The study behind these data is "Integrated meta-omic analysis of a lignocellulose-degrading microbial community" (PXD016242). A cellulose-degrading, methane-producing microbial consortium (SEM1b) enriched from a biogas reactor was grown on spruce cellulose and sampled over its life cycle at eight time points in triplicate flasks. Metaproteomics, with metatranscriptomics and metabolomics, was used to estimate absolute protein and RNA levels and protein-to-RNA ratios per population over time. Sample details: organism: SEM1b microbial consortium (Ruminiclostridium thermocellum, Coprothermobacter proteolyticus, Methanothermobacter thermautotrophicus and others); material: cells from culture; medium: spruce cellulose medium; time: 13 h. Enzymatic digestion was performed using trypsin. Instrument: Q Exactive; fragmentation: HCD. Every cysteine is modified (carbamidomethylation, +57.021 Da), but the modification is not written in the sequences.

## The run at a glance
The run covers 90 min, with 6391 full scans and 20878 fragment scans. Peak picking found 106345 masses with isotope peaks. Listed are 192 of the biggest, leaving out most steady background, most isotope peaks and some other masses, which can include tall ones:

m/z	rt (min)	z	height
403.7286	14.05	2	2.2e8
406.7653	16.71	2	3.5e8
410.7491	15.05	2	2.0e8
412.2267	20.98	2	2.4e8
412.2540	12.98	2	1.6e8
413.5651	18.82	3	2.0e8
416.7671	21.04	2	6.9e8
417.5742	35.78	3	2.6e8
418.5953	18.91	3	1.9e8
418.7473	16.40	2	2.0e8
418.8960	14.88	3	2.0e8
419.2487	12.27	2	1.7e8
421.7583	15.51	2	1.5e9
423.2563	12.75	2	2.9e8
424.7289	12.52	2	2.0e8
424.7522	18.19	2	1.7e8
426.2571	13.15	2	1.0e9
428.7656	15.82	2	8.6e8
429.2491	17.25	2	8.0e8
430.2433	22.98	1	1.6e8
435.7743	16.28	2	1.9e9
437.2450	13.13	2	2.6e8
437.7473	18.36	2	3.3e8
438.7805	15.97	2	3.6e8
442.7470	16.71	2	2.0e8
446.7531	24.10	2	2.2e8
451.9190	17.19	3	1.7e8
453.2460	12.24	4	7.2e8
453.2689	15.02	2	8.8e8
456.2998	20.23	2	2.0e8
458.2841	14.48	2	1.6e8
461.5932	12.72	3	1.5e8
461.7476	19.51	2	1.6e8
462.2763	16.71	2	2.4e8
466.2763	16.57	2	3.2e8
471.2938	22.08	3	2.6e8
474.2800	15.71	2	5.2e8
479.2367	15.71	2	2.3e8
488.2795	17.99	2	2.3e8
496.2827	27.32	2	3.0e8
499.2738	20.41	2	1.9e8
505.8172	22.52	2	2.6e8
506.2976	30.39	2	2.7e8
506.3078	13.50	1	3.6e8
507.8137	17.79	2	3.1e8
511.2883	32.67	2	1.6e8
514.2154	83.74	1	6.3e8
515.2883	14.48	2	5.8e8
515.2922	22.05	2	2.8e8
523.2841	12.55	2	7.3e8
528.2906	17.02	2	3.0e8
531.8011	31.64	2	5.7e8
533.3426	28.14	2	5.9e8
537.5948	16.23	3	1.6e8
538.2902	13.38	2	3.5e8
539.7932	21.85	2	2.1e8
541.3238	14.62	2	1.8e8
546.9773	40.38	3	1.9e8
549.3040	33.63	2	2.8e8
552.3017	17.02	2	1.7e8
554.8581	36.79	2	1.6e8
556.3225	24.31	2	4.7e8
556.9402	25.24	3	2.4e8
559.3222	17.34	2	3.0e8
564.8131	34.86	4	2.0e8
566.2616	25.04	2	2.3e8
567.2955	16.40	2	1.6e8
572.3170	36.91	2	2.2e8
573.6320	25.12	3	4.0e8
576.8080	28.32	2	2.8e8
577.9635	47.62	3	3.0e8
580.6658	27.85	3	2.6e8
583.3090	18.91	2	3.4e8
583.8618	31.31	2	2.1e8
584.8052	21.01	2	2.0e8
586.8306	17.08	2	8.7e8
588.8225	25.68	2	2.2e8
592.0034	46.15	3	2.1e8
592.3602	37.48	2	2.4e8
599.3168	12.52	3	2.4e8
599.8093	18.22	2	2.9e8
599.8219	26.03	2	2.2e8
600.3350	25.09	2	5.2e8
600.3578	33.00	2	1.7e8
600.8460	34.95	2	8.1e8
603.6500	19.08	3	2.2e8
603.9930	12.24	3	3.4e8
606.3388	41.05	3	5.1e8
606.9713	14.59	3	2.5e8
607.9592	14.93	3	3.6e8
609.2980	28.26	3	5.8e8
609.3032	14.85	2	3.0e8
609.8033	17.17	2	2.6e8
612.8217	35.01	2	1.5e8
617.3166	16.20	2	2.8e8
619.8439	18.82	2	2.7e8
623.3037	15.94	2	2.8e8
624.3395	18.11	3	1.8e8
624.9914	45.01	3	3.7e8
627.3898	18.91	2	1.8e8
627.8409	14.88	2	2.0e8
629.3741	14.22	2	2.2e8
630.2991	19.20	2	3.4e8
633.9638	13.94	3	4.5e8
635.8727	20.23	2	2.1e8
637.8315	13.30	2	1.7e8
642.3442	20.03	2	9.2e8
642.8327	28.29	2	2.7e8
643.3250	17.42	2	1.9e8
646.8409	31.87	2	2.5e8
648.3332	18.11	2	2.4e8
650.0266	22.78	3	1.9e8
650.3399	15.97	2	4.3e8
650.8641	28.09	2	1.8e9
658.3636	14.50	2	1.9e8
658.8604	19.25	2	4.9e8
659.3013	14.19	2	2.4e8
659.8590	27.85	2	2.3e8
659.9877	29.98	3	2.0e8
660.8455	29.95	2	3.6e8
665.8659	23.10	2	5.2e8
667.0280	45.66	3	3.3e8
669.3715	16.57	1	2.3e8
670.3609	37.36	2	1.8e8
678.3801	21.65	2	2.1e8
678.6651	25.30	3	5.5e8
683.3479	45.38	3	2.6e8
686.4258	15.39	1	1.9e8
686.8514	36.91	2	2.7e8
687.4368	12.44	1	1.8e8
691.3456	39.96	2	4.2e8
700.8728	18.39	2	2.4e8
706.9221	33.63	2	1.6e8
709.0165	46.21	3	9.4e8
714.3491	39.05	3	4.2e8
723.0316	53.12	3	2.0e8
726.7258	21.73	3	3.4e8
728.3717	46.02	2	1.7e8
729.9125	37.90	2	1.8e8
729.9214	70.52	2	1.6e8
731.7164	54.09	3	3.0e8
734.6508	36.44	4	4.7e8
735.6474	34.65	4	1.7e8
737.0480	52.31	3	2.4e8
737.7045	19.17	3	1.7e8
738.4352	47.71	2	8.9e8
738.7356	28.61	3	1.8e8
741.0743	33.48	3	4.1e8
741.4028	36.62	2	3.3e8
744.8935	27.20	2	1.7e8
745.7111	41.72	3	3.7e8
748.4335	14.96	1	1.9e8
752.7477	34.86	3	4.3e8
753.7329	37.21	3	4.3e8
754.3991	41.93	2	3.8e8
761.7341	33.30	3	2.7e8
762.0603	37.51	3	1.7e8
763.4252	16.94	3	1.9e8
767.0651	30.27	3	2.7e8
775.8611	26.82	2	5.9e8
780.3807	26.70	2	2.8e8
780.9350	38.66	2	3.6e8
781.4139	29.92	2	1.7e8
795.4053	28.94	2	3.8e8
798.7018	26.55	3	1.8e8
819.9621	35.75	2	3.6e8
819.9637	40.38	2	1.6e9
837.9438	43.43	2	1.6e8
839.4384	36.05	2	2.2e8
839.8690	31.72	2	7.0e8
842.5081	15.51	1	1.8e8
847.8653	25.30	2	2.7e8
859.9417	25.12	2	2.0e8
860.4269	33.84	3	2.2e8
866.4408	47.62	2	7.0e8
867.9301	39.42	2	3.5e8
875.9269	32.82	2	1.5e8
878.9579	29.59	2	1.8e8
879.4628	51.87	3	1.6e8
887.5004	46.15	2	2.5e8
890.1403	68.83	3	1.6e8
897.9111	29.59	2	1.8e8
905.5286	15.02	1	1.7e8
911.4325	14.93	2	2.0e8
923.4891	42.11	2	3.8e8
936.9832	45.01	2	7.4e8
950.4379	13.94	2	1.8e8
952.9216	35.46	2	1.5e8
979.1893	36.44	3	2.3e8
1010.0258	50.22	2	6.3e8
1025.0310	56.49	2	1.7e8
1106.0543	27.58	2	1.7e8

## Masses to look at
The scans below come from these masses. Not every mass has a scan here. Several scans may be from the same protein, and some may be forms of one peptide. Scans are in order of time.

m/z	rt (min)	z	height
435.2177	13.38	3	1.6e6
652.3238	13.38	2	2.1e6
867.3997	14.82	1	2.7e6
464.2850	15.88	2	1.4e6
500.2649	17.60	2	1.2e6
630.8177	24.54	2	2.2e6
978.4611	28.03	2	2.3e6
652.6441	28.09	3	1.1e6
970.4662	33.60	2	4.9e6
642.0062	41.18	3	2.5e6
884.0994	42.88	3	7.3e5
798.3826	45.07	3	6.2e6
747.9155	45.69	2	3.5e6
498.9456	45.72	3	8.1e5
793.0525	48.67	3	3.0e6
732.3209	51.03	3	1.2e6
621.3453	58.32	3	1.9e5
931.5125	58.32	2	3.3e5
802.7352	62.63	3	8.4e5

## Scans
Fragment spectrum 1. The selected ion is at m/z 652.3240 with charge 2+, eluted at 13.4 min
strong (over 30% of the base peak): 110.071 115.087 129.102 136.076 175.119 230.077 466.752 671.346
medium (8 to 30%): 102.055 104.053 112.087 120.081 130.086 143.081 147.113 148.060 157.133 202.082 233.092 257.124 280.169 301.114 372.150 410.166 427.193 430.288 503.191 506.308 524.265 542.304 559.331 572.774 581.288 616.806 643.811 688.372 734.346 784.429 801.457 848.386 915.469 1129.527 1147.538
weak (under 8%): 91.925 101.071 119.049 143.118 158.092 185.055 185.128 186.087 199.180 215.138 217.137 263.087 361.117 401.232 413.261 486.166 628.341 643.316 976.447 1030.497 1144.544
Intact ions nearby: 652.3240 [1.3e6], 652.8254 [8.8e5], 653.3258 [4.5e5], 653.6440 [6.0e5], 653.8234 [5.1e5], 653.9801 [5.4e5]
Matched peaks: y1 +R = 175.119, y3 +VR = 430.288, y4 +E = 559.331, y5 +E = 688.372, y6 +I = 801.457, y6^2+ = 401.232, y7^2+ +M = 466.752, y8^2+ +D = 524.265, y9^2+ +N = 581.288, y10^2+ +A = 616.806, b2 +AA = 143.081, b3 +N = 257.124, b4 +D = 372.150, b5 +M = 503.191, b10 = 1129.527, y1-NH3 = 158.092, y3-NH3 = 413.261, y4-NH3 = 542.304, y5-NH3 = 671.346, y6-NH3 = 784.429, y7-NH3 = 915.469, y8-NH3 = 1030.497, y9-NH3 = 1144.544, y9-NH3^2+ = 572.774, b5-NH3 = 486.166, a2 = 115.087, prec-H2O^2+ = 643.316, prec-NH3^2+ = 643.811, AN internal = 186.087, ND-CO internal = 202.082, ND internal = 230.077, AND internal = 301.114, NDM internal = 361.117, E immonium = 102.055, M immonium = 104.053, R-NH3 immonium = 112.087
Best match: AANDMIEEVRR (0.99)
From: Putative K(+)-stimulated pyrophosphate-energized sodium pump (hppA, A0A1H3A186, Tepidimicrobium xylanilyticum)

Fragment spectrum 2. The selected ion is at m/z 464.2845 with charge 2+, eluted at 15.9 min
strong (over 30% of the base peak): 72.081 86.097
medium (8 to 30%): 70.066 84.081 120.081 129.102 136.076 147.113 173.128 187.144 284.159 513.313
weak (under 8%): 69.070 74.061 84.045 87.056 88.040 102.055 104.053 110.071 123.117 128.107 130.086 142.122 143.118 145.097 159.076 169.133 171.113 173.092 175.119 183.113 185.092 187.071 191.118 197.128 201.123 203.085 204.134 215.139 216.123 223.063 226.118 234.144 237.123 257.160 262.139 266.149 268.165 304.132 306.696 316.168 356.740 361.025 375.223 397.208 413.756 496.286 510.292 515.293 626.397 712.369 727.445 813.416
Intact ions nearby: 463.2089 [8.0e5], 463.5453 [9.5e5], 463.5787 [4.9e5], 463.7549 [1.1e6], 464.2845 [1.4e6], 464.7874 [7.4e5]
Matched peaks: y1 +R = 175.119, y5 = 513.313, y5^2+ = 257.160, y6 +I = 626.397, y7 +T = 727.445, b2 +VT = 201.123, y5-NH3 = 496.286, b2-H2O = 183.113, b3-H2O = 284.159, a2 = 173.128, GI-CO internal = 143.118, GI internal = 171.113, PAG internal = 226.118, P immonium = 70.066, V immonium = 72.081, T immonium = 74.061, L/I immonium = 86.097
Best match: VTTIPAGIR (0.98)
From: Binding-protein-dependent transport systems inner membrane component (Cthe_1018, A3DE71, Acetivibrio thermocellus)
Likely co-fragmented peptide: ITAMIYSK/2 at m/z 463.75, with y1 = 147.113, b2 = 215.139, y2 = 234.144, y3 = 397.208, y4 = 510.292, y6 = 712.369, y7 = 813.416

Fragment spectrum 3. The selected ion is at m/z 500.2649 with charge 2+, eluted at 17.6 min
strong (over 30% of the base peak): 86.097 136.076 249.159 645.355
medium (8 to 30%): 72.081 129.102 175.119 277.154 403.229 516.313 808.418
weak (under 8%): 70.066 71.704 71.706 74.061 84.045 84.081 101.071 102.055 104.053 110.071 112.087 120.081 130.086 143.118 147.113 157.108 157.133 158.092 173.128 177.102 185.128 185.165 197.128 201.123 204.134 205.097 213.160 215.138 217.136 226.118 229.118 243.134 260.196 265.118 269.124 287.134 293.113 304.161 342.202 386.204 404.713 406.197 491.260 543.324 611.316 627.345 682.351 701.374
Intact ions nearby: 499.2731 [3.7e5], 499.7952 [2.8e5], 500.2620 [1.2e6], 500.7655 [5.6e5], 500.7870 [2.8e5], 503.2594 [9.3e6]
Matched peaks: y1 +R = 175.119, y5 = 611.316, y6 +A = 682.351, b2 +GF = 205.097, y1-H2O = 157.108, y1-NH3 = 158.092, a2 = 177.102, prec-H2O^2+ = 491.260, T immonium = 74.061, L/I immonium = 86.097, R-NH3 immonium = 112.087, F immonium = 120.081, Y immonium = 136.076
Best match: GFIAYTTAR (0.85); none of these (0.15)
From: Binding-protein-dependent transport systems inner membrane component (Cthe_1018, A3DE71, Acetivibrio thermocellus)

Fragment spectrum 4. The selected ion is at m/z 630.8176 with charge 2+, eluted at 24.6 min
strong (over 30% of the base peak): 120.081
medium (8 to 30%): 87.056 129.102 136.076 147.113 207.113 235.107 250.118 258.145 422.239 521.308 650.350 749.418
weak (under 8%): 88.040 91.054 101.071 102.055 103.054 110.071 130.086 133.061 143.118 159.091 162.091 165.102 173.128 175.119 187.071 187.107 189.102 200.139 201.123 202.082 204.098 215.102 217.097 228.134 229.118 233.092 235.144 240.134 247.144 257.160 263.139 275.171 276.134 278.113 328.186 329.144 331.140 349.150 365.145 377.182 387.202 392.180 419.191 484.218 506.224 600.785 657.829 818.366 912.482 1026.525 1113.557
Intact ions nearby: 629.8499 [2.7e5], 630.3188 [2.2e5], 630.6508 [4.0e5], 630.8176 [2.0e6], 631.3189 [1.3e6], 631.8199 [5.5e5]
Matched peaks: y1 +K = 147.113, y2 +Q = 275.171, y3 +F = 422.239, y4 +V = 521.308, y5 +E = 650.350, y6 +V = 749.418, y7 +Y = 912.482, y8 +N = 1026.525, y9 +S = 1113.557, b2 +FS = 235.107, b3 +N = 349.150, y1-H2O = 129.102, y1-NH3 = 130.086, y2-H2O = 257.160, y2-NH3 = 258.145, b2-H2O = 217.097, b3-H2O = 331.140, a2 = 207.113, VE-CO internal = 201.123, SN internal = 202.082, VE internal = 229.118, YV-CO internal = 235.144, VF internal = 247.144, NY-CO internal = 250.118, YV internal = 263.139, FQ internal = 276.134, NY internal = 278.113, VEV internal = 328.186, SNY internal = 365.145, NYV internal = 377.182, YVE internal = 392.180, NYVE internal = 506.224, N immonium = 87.056, Q immonium = 101.071, E immonium = 102.055, F immonium = 120.081, Y immonium = 136.076
Best match: FSNYVEVFQK (0.99)
From: Binding-protein-dependent transport systems inner membrane component (Cthe_1018, A3DE71, Acetivibrio thermocellus)

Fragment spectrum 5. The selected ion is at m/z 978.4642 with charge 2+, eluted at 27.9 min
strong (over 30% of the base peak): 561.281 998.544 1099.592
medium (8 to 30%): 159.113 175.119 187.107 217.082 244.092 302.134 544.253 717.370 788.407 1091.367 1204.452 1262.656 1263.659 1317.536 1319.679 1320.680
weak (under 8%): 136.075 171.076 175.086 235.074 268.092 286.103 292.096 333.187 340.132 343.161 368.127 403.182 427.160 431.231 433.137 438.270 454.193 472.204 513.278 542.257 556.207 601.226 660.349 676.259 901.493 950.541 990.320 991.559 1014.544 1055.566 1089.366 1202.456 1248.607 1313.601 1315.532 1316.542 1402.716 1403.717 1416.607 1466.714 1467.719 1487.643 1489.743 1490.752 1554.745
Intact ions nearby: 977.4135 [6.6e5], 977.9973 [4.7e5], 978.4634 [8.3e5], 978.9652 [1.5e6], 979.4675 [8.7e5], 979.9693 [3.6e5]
Matched peaks: y1 +R = 175.119, y3 +GT = 333.187, y5 +PM = 561.281, y6 +V = 660.349, y7 +G = 717.370, y8 +A = 788.407, y9 +L = 901.493, y10 +P = 998.544, y11 +T = 1099.592, y12 +Y = 1262.656, y13 +G = 1319.679, y14 +M(+15.99) = 1466.714, b2 +SV = 187.107, b3 +D = 302.134, b4 +T = 403.182, y5-NH3 = 544.253, y14-CH4SO = 1402.716, y15-CH4SO = 1489.743, b5-H2O = 472.204, b7-H2O = 676.259, a2 = 159.113, DT internal = 217.082, SM(+15.99) internal = 235.074, SM(+15.99)G internal = 292.096, M(+15.99)GY internal = 368.127, PLAGV internal = 438.270, Y immonium = 136.075, y12 iso1 = 1263.659, y13 iso1 = 1320.680, y14-CH4SO iso1 = 1403.717, y14 iso1 = 1467.719, y15-CH4SO iso1 = 1490.752
Best match: SVDTSM(+15.99)GYTPLAGVPMGTR (0.99)
From: Acetate kinase (ackA, L7VPA4, Thermoclostridium stercorarium)

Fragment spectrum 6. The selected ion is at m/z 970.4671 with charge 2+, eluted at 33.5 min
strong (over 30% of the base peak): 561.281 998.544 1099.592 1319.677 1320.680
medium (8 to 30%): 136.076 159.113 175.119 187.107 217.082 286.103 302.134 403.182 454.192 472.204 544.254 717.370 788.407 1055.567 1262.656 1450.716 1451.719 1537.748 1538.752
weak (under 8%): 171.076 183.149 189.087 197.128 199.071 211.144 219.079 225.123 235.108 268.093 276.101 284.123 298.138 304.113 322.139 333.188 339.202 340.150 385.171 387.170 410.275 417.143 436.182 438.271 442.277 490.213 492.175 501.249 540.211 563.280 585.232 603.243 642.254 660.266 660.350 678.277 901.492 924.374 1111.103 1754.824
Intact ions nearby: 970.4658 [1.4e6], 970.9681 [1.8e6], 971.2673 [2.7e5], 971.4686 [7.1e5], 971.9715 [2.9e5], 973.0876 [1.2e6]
Compared with scan 5, the neutral mass is about 15.99 Da lighter. Shared peaks include scan 5's y6, y7, y8, y9, y10, y11, y12 and y13. Shifted by that mass: scan 5's y14 to 1450.716.
Matched peaks: y1 +R = 175.119, y3 +GT = 333.188, y5 +PM = 561.281, y6 +V = 660.350, y7 +G = 717.370, y8 +A = 788.407, y9 +L = 901.492, y10 +P = 998.544, y11 +T = 1099.592, y12 +Y = 1262.656, y13 +G = 1319.677, y14 +M = 1450.716, y15 +S = 1537.748, b2 +SV = 187.107, b3 +D = 302.134, b4 +T = 403.182, b5 +S = 490.213, b7 +MG = 678.277, y5-NH3 = 544.254, b3-H2O = 284.123, b4-H2O = 385.171, b5-H2O = 472.204, b6-H2O = 603.243, b7-H2O = 660.266, b9-H2O = 924.374, a2 = 159.113, TS-H2O internal = 171.076, PL-CO internal = 183.149, TS internal = 189.087, VP internal = 197.128, DT-H2O internal = 199.071, PL internal = 211.144, DT internal = 217.082, SM internal = 219.079, SMG internal = 276.101, DTS-H2O internal = 286.103, DTS internal = 304.113, GYT internal = 322.139, PLAG internal = 339.202, PMGT internal = 387.170, PLAGV internal = 438.271, Y immonium = 136.076, y13 iso1 = 1320.680, y14 iso1 = 1451.719, y15 iso1 = 1538.752
Best match: SVDTSMGYTPLAGVPMGTR (0.99)
From: Acetate kinase (ackA, L7VPA4, Thermoclostridium stercorarium)

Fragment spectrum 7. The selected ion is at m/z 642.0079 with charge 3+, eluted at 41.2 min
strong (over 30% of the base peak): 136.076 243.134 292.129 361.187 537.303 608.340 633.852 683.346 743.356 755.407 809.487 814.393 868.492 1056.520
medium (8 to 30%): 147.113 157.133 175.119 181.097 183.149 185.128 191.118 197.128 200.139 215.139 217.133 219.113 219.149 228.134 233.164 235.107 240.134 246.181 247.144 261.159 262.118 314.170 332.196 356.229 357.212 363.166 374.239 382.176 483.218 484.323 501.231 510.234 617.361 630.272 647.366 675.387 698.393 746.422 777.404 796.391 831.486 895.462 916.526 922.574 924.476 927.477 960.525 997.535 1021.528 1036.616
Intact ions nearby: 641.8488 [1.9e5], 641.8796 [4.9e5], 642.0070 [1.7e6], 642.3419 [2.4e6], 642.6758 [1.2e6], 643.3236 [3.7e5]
Matched peaks: y1 +K = 147.113, y2 +V = 246.181, y3 +Q = 374.239, y4 +Y = 537.303, y5 +A = 608.340, y6 +F = 755.407, y7 +I = 868.492, y8 +E = 997.535, b5 = 501.231, b6 +E = 630.272, b7 +L = 743.356, b8 +A = 814.393, b9 +L = 927.477, b10 +E = 1056.520, y3-H2O = 356.229, y3-NH3 = 357.212, b5-H2O = 483.218, LA-CO internal = 157.133, LA internal = 185.128, FA-CO internal = 191.118, KA internal = 200.139, EL-CO internal = 215.139, FA internal = 219.113, QV internal = 228.134, IF-CO internal = 233.164, AY internal = 235.107, EL internal = 243.134, IF internal = 261.159, YQ internal = 292.129, AEL internal = 314.170, IFA internal = 332.196, AYQ internal = 363.166, FAY internal = 382.176, FAYQ internal = 510.234, Y immonium = 136.076
Best match: GDEKAELALEIFAYQVK (0.99)
From: Acetate kinase (ackA, L7VPA4, Thermoclostridium stercorarium)

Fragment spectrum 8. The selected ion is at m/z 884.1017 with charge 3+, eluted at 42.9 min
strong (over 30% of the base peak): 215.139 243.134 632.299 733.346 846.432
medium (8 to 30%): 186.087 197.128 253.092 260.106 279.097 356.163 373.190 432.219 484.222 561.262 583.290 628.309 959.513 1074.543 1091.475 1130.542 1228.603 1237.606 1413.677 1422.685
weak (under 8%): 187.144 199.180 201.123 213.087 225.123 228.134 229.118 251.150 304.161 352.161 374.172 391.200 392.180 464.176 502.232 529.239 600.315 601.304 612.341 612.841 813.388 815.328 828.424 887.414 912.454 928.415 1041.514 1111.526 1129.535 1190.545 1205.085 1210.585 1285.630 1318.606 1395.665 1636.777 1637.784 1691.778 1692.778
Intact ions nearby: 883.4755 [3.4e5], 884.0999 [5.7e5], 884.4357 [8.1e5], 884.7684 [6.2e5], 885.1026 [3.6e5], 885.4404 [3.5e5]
Matched peaks: y2 +ER = 304.161, y3 +Q = 432.219, y4 +E = 561.262, y5 +A = 632.299, y6 +T = 733.346, y7 +L = 846.432, y8 +L = 959.513, y9 +D = 1074.543, y10 +Y = 1237.606, y12 +GQ = 1422.685, y14 +DV = 1636.777, b2 +EL = 243.134, b3 +M = 374.172, b4 +Q = 502.232, b5 +V = 601.304, b9 = 1129.535, b10 +V = 1228.603, b11 +G = 1285.630, b12 +Q = 1413.677, b14 +YD = 1691.778, y7-H2O = 828.424, y19-NH3^2+ = 1130.542, b2-H2O = 225.123, b3-H2O = 356.163, b4-H2O = 484.222, b5-H2O = 583.290, b9-H2O = 1111.526, b10-H2O = 1210.585, b12-H2O = 1395.665, a2 = 215.139, GQ internal = 186.087, DL-CO internal = 201.123, QV internal = 228.134, DL internal = 229.118, LH internal = 251.150, HD internal = 253.092, MQ internal = 260.106, YD internal = 279.097, HDV internal = 352.161, LMQ internal = 373.190, QVY internal = 391.200, YDL internal = 392.180, GQYD internal = 464.176, YLHD internal = 529.239, y14 iso1 = 1637.784, b14 iso1 = 1692.778
Best match: ELMQVYLHDVGQYDLLTAEQER (0.99)
From: RNA polymerase sigma factor (COPRO5265_0694, B5Y8E5, Coprothermobacter proteolyticus)

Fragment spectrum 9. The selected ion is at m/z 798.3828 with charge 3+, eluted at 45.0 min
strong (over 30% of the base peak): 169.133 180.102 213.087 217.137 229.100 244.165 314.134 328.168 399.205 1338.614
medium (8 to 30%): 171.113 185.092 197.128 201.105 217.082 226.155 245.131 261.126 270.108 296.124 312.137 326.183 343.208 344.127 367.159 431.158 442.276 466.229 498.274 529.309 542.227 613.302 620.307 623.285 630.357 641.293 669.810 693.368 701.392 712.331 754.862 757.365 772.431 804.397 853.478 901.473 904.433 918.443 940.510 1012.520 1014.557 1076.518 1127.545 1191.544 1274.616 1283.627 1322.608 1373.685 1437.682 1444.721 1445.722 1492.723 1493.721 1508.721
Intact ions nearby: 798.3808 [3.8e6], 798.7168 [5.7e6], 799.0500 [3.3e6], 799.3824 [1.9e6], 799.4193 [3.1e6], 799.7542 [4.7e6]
Matched peaks: y2 +PK = 244.165, y5 +QTM(+15.99) = 620.307, y6 +H = 757.365, y7 +F = 904.433, y9 +TA = 1076.518, y10 +D = 1191.544, y11 +F = 1338.614, y11^2+ = 669.810, y12 +V = 1437.682, y13 +A = 1508.721, y13^2+ = 754.862, y14^2+ +V = 804.397, y16^2+ +PM = 918.443, b2 +LM = 245.131, y2-H2O = 226.155, y6-CH4SO = 693.368, y9-CH4SO = 1012.520, y10-CH4SO = 1127.545, y11-CH4SO = 1274.616, y12-CH4SO = 1373.685, y13-CH4SO = 1444.721, a2 = 217.137, PN(+0.98)T-H2O internal = 296.124, PN(+0.98)T internal = 314.134, PMV internal = 328.168, MPN(+0.98) internal = 344.127, PMVA internal = 399.205, PMVAV internal = 498.274, PN(+0.98)TPM internal = 542.227, PN(+0.98)TPMV internal = 641.293, y13-CH4SO iso1 = 1445.722
Best match: LMPN(+0.98)TPMVAVFDTAFHQTM(+15.99)PK (0.85); none of these (0.15)
From: Acetate kinase (ackA, L7VPA4, Thermoclostridium stercorarium)

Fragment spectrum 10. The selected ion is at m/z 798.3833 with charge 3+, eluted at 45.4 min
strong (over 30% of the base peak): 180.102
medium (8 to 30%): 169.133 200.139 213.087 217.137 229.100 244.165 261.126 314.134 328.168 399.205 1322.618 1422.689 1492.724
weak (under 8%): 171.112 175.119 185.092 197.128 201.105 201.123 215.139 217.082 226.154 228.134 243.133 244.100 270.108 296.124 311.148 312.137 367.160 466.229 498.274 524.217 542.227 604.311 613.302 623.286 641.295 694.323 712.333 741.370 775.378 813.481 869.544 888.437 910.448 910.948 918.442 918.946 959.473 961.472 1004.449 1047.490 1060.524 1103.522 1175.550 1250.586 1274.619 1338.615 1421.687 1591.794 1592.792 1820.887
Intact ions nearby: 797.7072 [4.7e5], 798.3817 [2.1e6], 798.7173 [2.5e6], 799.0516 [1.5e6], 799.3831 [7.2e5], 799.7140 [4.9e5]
Matched peaks: y2 +PK = 244.165, y5 +QTM = 604.311, y6 +H = 741.370, y7 +F = 888.437, y8 +A = 959.473, y9 +T = 1060.524, y10 +D = 1175.550, y11 +F = 1322.618, y12 +V = 1421.687, y13 +A = 1492.724, y14 +V = 1591.794, y16^2+ +PM = 910.448, b2 +LM(+15.99) = 261.126, y2-H2O = 226.154, b2-CH4SO = 197.128, y16^2+ iso1 = 910.948, y12 iso1 = 1422.689, y14 iso1 = 1592.792
Best match: LM(+15.99)PN(+0.98)TPMVAVFDTAFHQTMPK (0.85); none of these (0.15)
From: Acetate kinase (ackA, L7VPA4, Thermoclostridium stercorarium)

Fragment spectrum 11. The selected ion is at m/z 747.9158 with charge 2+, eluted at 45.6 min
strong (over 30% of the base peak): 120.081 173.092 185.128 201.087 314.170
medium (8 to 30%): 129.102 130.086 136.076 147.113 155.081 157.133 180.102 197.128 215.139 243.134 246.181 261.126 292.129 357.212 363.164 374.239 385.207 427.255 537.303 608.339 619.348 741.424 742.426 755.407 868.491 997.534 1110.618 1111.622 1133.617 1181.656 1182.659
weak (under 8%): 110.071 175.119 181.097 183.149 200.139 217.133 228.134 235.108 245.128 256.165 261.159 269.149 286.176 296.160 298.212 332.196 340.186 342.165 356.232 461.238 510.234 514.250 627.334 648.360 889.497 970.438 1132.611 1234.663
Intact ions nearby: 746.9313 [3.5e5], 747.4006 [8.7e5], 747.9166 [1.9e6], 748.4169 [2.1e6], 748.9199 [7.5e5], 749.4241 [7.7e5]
Relative to scan 7, this peptide measures about 429.18 Da lighter. The peaks in common include scan 7's y1, y2, y3, y4, y5, y6, y7 and y8. Shifted by that mass: scan 7's b6 to 201.087 (b2 here), b7 to 314.170 (b3 here), b8 to 385.207 (b4 here), b10 to 627.334 (b6 here).
Matched peaks: y1 +K = 147.113, y2 +V = 246.181, y3 +Q = 374.239, y4 +Y = 537.303, y5 +A = 608.339, y6 +F = 755.407, y7 +I = 868.491, y8 +E = 997.534, y9 +L = 1110.618, y10 +A = 1181.656, b2 +AE = 201.087, b3 +L = 314.170, b4 +A = 385.207, b6 +LE = 627.334, y1-H2O = 129.102, y1-NH3 = 130.086, y3-NH3 = 357.212, b3-H2O = 296.160, a2 = 173.092, a3 = 286.176, LA-CO internal = 157.133, LA internal = 185.128, QV-CO internal = 200.139, EL-CO internal = 215.139, QV internal = 228.134, AY internal = 235.108, EL internal = 243.134, IF internal = 261.159, YQ internal = 292.129, LAL internal = 298.212, IFA internal = 332.196, AYQ internal = 363.164, ELAL internal = 427.255, EIFA internal = 461.238, FAYQ internal = 510.234, F immonium = 120.081, Y immonium = 136.076, y9 iso1 = 1111.622, y10 iso1 = 1182.659
Best match: AELALEIFAYQVK (0.99)
From: Acetate kinase (ackA, L7VPA4, Thermoclostridium stercorarium)

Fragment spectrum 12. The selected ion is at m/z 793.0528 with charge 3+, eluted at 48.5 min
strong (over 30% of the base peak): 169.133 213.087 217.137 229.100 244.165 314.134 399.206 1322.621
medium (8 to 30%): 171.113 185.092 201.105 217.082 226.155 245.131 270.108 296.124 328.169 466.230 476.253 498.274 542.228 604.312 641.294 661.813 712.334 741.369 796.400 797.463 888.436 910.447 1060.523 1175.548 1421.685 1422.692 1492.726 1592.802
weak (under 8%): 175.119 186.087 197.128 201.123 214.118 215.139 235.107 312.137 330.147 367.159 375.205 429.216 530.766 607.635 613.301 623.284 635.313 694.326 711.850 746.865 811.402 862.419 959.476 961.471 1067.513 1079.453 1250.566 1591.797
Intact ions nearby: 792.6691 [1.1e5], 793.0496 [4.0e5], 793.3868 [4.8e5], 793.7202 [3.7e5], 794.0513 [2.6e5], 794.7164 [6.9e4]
Relative to scan 9, this peptide measures about 15.99 Da lighter. Shared peaks include that scan's b2 and y2. Moved by the same mass: scan 9's y5 to 604.312, y6 to 741.369, y7 to 888.436, y9 to 1060.523, y10 to 1175.548.
Matched peaks: y2 +PK = 244.165, y3 +M = 375.205, y4 +T = 476.253, y5 +Q = 604.312, y6 +H = 741.369, y7 +F = 888.436, y8 +A = 959.476, y9 +T = 1060.523, y9^2+ = 530.766, y10 +D = 1175.548, y11 +F = 1322.621, y11^2+ = 661.813, y12 +V = 1421.685, y13 +A = 1492.726, y13^2+ = 746.865, y14 +V = 1591.797, y14^2+ = 796.400, y16^2+ +PM = 910.447, b2 +LM = 245.131, y2-H2O = 226.155, a2 = 217.137, PN(+0.98)T-H2O internal = 296.124, TPM-H2O internal = 312.137, PN(+0.98)T internal = 314.134, PMV internal = 328.169, TPM internal = 330.147, PMVA internal = 399.206, TPMV internal = 429.216, PMVAV internal = 498.274, PN(+0.98)TPM internal = 542.228, PN(+0.98)TPMV internal = 641.294, y12 iso1 = 1422.692, y14 iso1 = 1592.802
Best match: LMPN(+0.98)TPMVAVFDTAFHQTMPK (0.80); LMPNTPMVAVFDTAFHQTMPK with an M+1 precursor (0.10)
The 1 Da shift has two readings: isotope or deamidation.
From: Acetate kinase (ackA, L7VPA4, Thermoclostridium stercorarium)

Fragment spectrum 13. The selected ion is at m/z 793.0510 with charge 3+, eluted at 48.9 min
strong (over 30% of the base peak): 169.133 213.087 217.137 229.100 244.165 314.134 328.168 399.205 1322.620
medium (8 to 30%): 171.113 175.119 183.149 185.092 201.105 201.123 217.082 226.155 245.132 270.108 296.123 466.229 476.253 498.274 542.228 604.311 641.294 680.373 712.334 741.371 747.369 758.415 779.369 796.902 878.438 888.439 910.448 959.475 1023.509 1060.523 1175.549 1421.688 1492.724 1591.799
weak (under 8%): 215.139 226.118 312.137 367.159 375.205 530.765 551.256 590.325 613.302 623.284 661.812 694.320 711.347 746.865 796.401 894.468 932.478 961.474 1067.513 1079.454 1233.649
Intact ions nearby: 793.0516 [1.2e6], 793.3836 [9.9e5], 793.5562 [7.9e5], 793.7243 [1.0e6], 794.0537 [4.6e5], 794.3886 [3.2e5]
Relative to scan 9, this peptide measures about 16.00 Da lighter. Recurring here: that scan's b2 and y2. Shifted by that mass: scan 9's y5 to 604.311, y6 to 741.371, y7 to 888.439, y9 to 1060.523, y10 to 1175.549.
Matched peaks: y2 +PK = 244.165, y3 +M = 375.205, y4 +T = 476.253, y5 +Q = 604.311, y6 +H = 741.371, y7 +F = 888.439, y8 +A = 959.475, y9 +T = 1060.523, y9^2+ = 530.765, y10 +D = 1175.549, y11 +F = 1322.620, y11^2+ = 661.812, y12 +V = 1421.688, y12^2+ = 711.347, y13 +A = 1492.724, y13^2+ = 746.865, y14 +V = 1591.799, y14^2+ = 796.401, y16^2+ +PM = 910.448, b2 +LM = 245.132, y2-H2O = 226.155, a2 = 217.137, PN(+0.98)T-H2O internal = 296.123, PN(+0.98)T internal = 314.134, PMV internal = 328.168, PMVA internal = 399.205, PMVAV internal = 498.274, PN(+0.98)TPM internal = 542.228, PN(+0.98)TPMV internal = 641.294, y13^2+ iso1 = 747.369, y14^2+ iso1 = 796.902
Best match: LMPN(+0.98)TPMVAVFDTAFHQTMPK (0.90)
From: Acetate kinase (ackA, L7VPA4, Thermoclostridium stercorarium)

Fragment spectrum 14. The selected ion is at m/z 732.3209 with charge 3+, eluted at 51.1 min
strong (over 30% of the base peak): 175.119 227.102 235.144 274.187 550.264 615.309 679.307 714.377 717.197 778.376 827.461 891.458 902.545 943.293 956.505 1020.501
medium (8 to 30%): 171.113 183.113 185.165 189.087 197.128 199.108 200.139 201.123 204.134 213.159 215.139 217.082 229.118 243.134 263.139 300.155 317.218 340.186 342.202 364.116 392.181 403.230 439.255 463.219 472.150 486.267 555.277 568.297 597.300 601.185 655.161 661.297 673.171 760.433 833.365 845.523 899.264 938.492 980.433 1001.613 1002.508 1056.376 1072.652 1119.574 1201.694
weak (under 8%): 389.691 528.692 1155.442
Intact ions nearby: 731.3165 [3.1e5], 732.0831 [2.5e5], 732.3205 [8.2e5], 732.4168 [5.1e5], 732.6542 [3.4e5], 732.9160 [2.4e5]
Matched peaks: no assignments
Best match: unassigned

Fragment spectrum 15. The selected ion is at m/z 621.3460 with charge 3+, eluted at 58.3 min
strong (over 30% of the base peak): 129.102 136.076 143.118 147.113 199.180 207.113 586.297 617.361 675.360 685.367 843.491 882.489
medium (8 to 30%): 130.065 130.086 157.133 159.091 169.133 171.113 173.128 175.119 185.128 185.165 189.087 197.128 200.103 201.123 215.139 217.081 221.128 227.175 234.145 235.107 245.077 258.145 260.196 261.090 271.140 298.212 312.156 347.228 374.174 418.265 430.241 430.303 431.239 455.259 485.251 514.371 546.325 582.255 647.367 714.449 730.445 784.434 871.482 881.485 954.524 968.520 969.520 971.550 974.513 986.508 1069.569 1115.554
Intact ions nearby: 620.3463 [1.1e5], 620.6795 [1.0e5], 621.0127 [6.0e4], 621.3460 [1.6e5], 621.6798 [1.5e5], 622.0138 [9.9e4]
Matched peaks: y1 +K = 147.113, y2 +I = 260.196, y4 +GL = 430.303, y7 +GNI = 714.449, y8 +E = 843.491, y9 +Q = 971.550, b2 +GL = 171.113, b3 +S = 258.145, y1-H2O = 129.102, y1-NH3 = 130.086, y9-NH3 = 954.524, a2 = 143.118, MEL internal = 374.174
Best match: GLSFMELIQEGNIGLIK (0.90)
From: RNA polymerase sigma factor (COPRO5265_0694, B5Y8E5, Coprothermobacter proteolyticus)

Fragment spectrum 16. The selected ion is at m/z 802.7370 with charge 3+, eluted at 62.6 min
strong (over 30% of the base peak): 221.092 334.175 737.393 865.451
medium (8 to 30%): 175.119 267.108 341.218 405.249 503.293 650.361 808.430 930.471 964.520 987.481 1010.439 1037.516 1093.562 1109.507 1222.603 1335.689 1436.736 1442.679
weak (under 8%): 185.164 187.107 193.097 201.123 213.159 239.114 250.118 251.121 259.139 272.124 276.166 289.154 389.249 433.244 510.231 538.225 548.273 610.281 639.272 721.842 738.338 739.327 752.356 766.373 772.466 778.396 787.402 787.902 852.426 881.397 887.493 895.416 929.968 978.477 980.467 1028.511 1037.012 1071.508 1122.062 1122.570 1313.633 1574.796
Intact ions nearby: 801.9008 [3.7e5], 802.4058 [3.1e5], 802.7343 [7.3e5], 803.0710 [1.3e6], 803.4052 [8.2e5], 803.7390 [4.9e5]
Matched peaks: y1 +R = 175.119, y2 +T = 276.166, y3 +I = 389.249, y4 +N = 503.293, y5 +F = 650.361, y6 +S = 737.393, y7 +A = 808.430, y8 +G = 865.451, y9 +V = 964.520, y10 +E = 1093.562, y11 +E = 1222.603, y12 +L = 1335.689, y13 +T = 1436.736, y14^2+ +H = 787.402, y17^2+ +GVE = 929.968, y18^2+ +D = 987.481, y19^2+ +V = 1037.012, y21^2+ +GL = 1122.062, b2 +YG = 221.092, b3 +L = 334.175, b4 +V = 433.244, b5 +D = 548.273, b10 = 1071.508, b12 +LE = 1313.633, b13 +E = 1442.679, b13^2+ = 721.842, y2-NH3 = 259.139, y14-H2O^2+ = 778.396, y18-H2O^2+ = 978.477, a2 = 193.097, a4 = 405.249, LV-CO internal = 185.164, LV internal = 213.159, HT internal = 239.114, EH internal = 267.108, VDG internal = 272.124, y14^2+ iso1 = 787.902, y17^2+ iso1 = 930.471, y19^2+ iso1 = 1037.516, y21^2+ iso1 = 1122.570
Best match: YGLVDGVEHTLEEVGASFNITR (0.99)
From: RNA polymerase sigma factor (COPRO5265_0694, B5Y8E5, Coprothermobacter proteolyticus)

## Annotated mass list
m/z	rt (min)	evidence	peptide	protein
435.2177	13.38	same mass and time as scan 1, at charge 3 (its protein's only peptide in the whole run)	AANDMIEEVRR	hppA (rests on one peptide)
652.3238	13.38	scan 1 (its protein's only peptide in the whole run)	AANDMIEEVRR	hppA (rests on one peptide)
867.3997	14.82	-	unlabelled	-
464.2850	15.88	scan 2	VTTIPAGIR	Binding-protein-dependent transport systems inner membrane component (A3DE71)
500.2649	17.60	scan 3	GFIAYTTAR	Binding-protein-dependent transport systems inner membrane component (A3DE71)
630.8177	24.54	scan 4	FSNYVEVFQK	Binding-protein-dependent transport systems inner membrane component (A3DE71)
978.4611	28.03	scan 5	SVDTSM(+15.99)GYTPLAGVPMGTR	ackA
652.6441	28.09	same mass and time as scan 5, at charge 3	SVDTSM(+15.99)GYTPLAGVPMGTR	ackA
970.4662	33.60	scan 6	SVDTSMGYTPLAGVPMGTR	ackA
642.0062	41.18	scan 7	GDEKAELALEIFAYQVK	ackA
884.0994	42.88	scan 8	ELMQVYLHDVGQYDLLTAEQER	RNA polymerase sigma factor (B5Y8E5)
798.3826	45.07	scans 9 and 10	LMPN(+0.98)TPMVAVFDTAFHQTM(+15.99)PK	ackA
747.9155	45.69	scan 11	AELALEIFAYQVK	ackA
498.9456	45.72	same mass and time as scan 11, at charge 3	AELALEIFAYQVK	ackA
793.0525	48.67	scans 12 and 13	LMPN(+0.98)TPMVAVFDTAFHQTMPK	ackA
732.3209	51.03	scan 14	unlabelled	-
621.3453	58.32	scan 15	GLSFMELIQEGNIGLIK	RNA polymerase sigma factor (B5Y8E5)
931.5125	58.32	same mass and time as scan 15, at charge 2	GLSFMELIQEGNIGLIK	RNA polymerase sigma factor (B5Y8E5)
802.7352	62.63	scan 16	YGLVDGVEHTLEEVGASFNITR	RNA polymerase sigma factor (B5Y8E5)

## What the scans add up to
- Scans 2, 3 and 4: 3 peptides of Binding-protein-dependent transport systems inner membrane component (Cthe_1018, A3DE71, Acetivibrio thermocellus). These scans cover residues 61-70 and 235-252 of its 289 residues.
- Scans 5, 6, 7, 9, 10, 11, 12 and 13: 4 peptides of Acetate kinase (ackA, L7VPA4, Thermoclostridium stercorarium). These scans cover residues 136-156, 222-240 and 293-309 of its 398 residues.
- Scans 8, 15 and 16: 3 peptides of RNA polymerase sigma factor (COPRO5265_0694, B5Y8E5, Coprothermobacter proteolyticus). These scans cover residues 86-107, 143-159 and 309-330 of its 360 residues.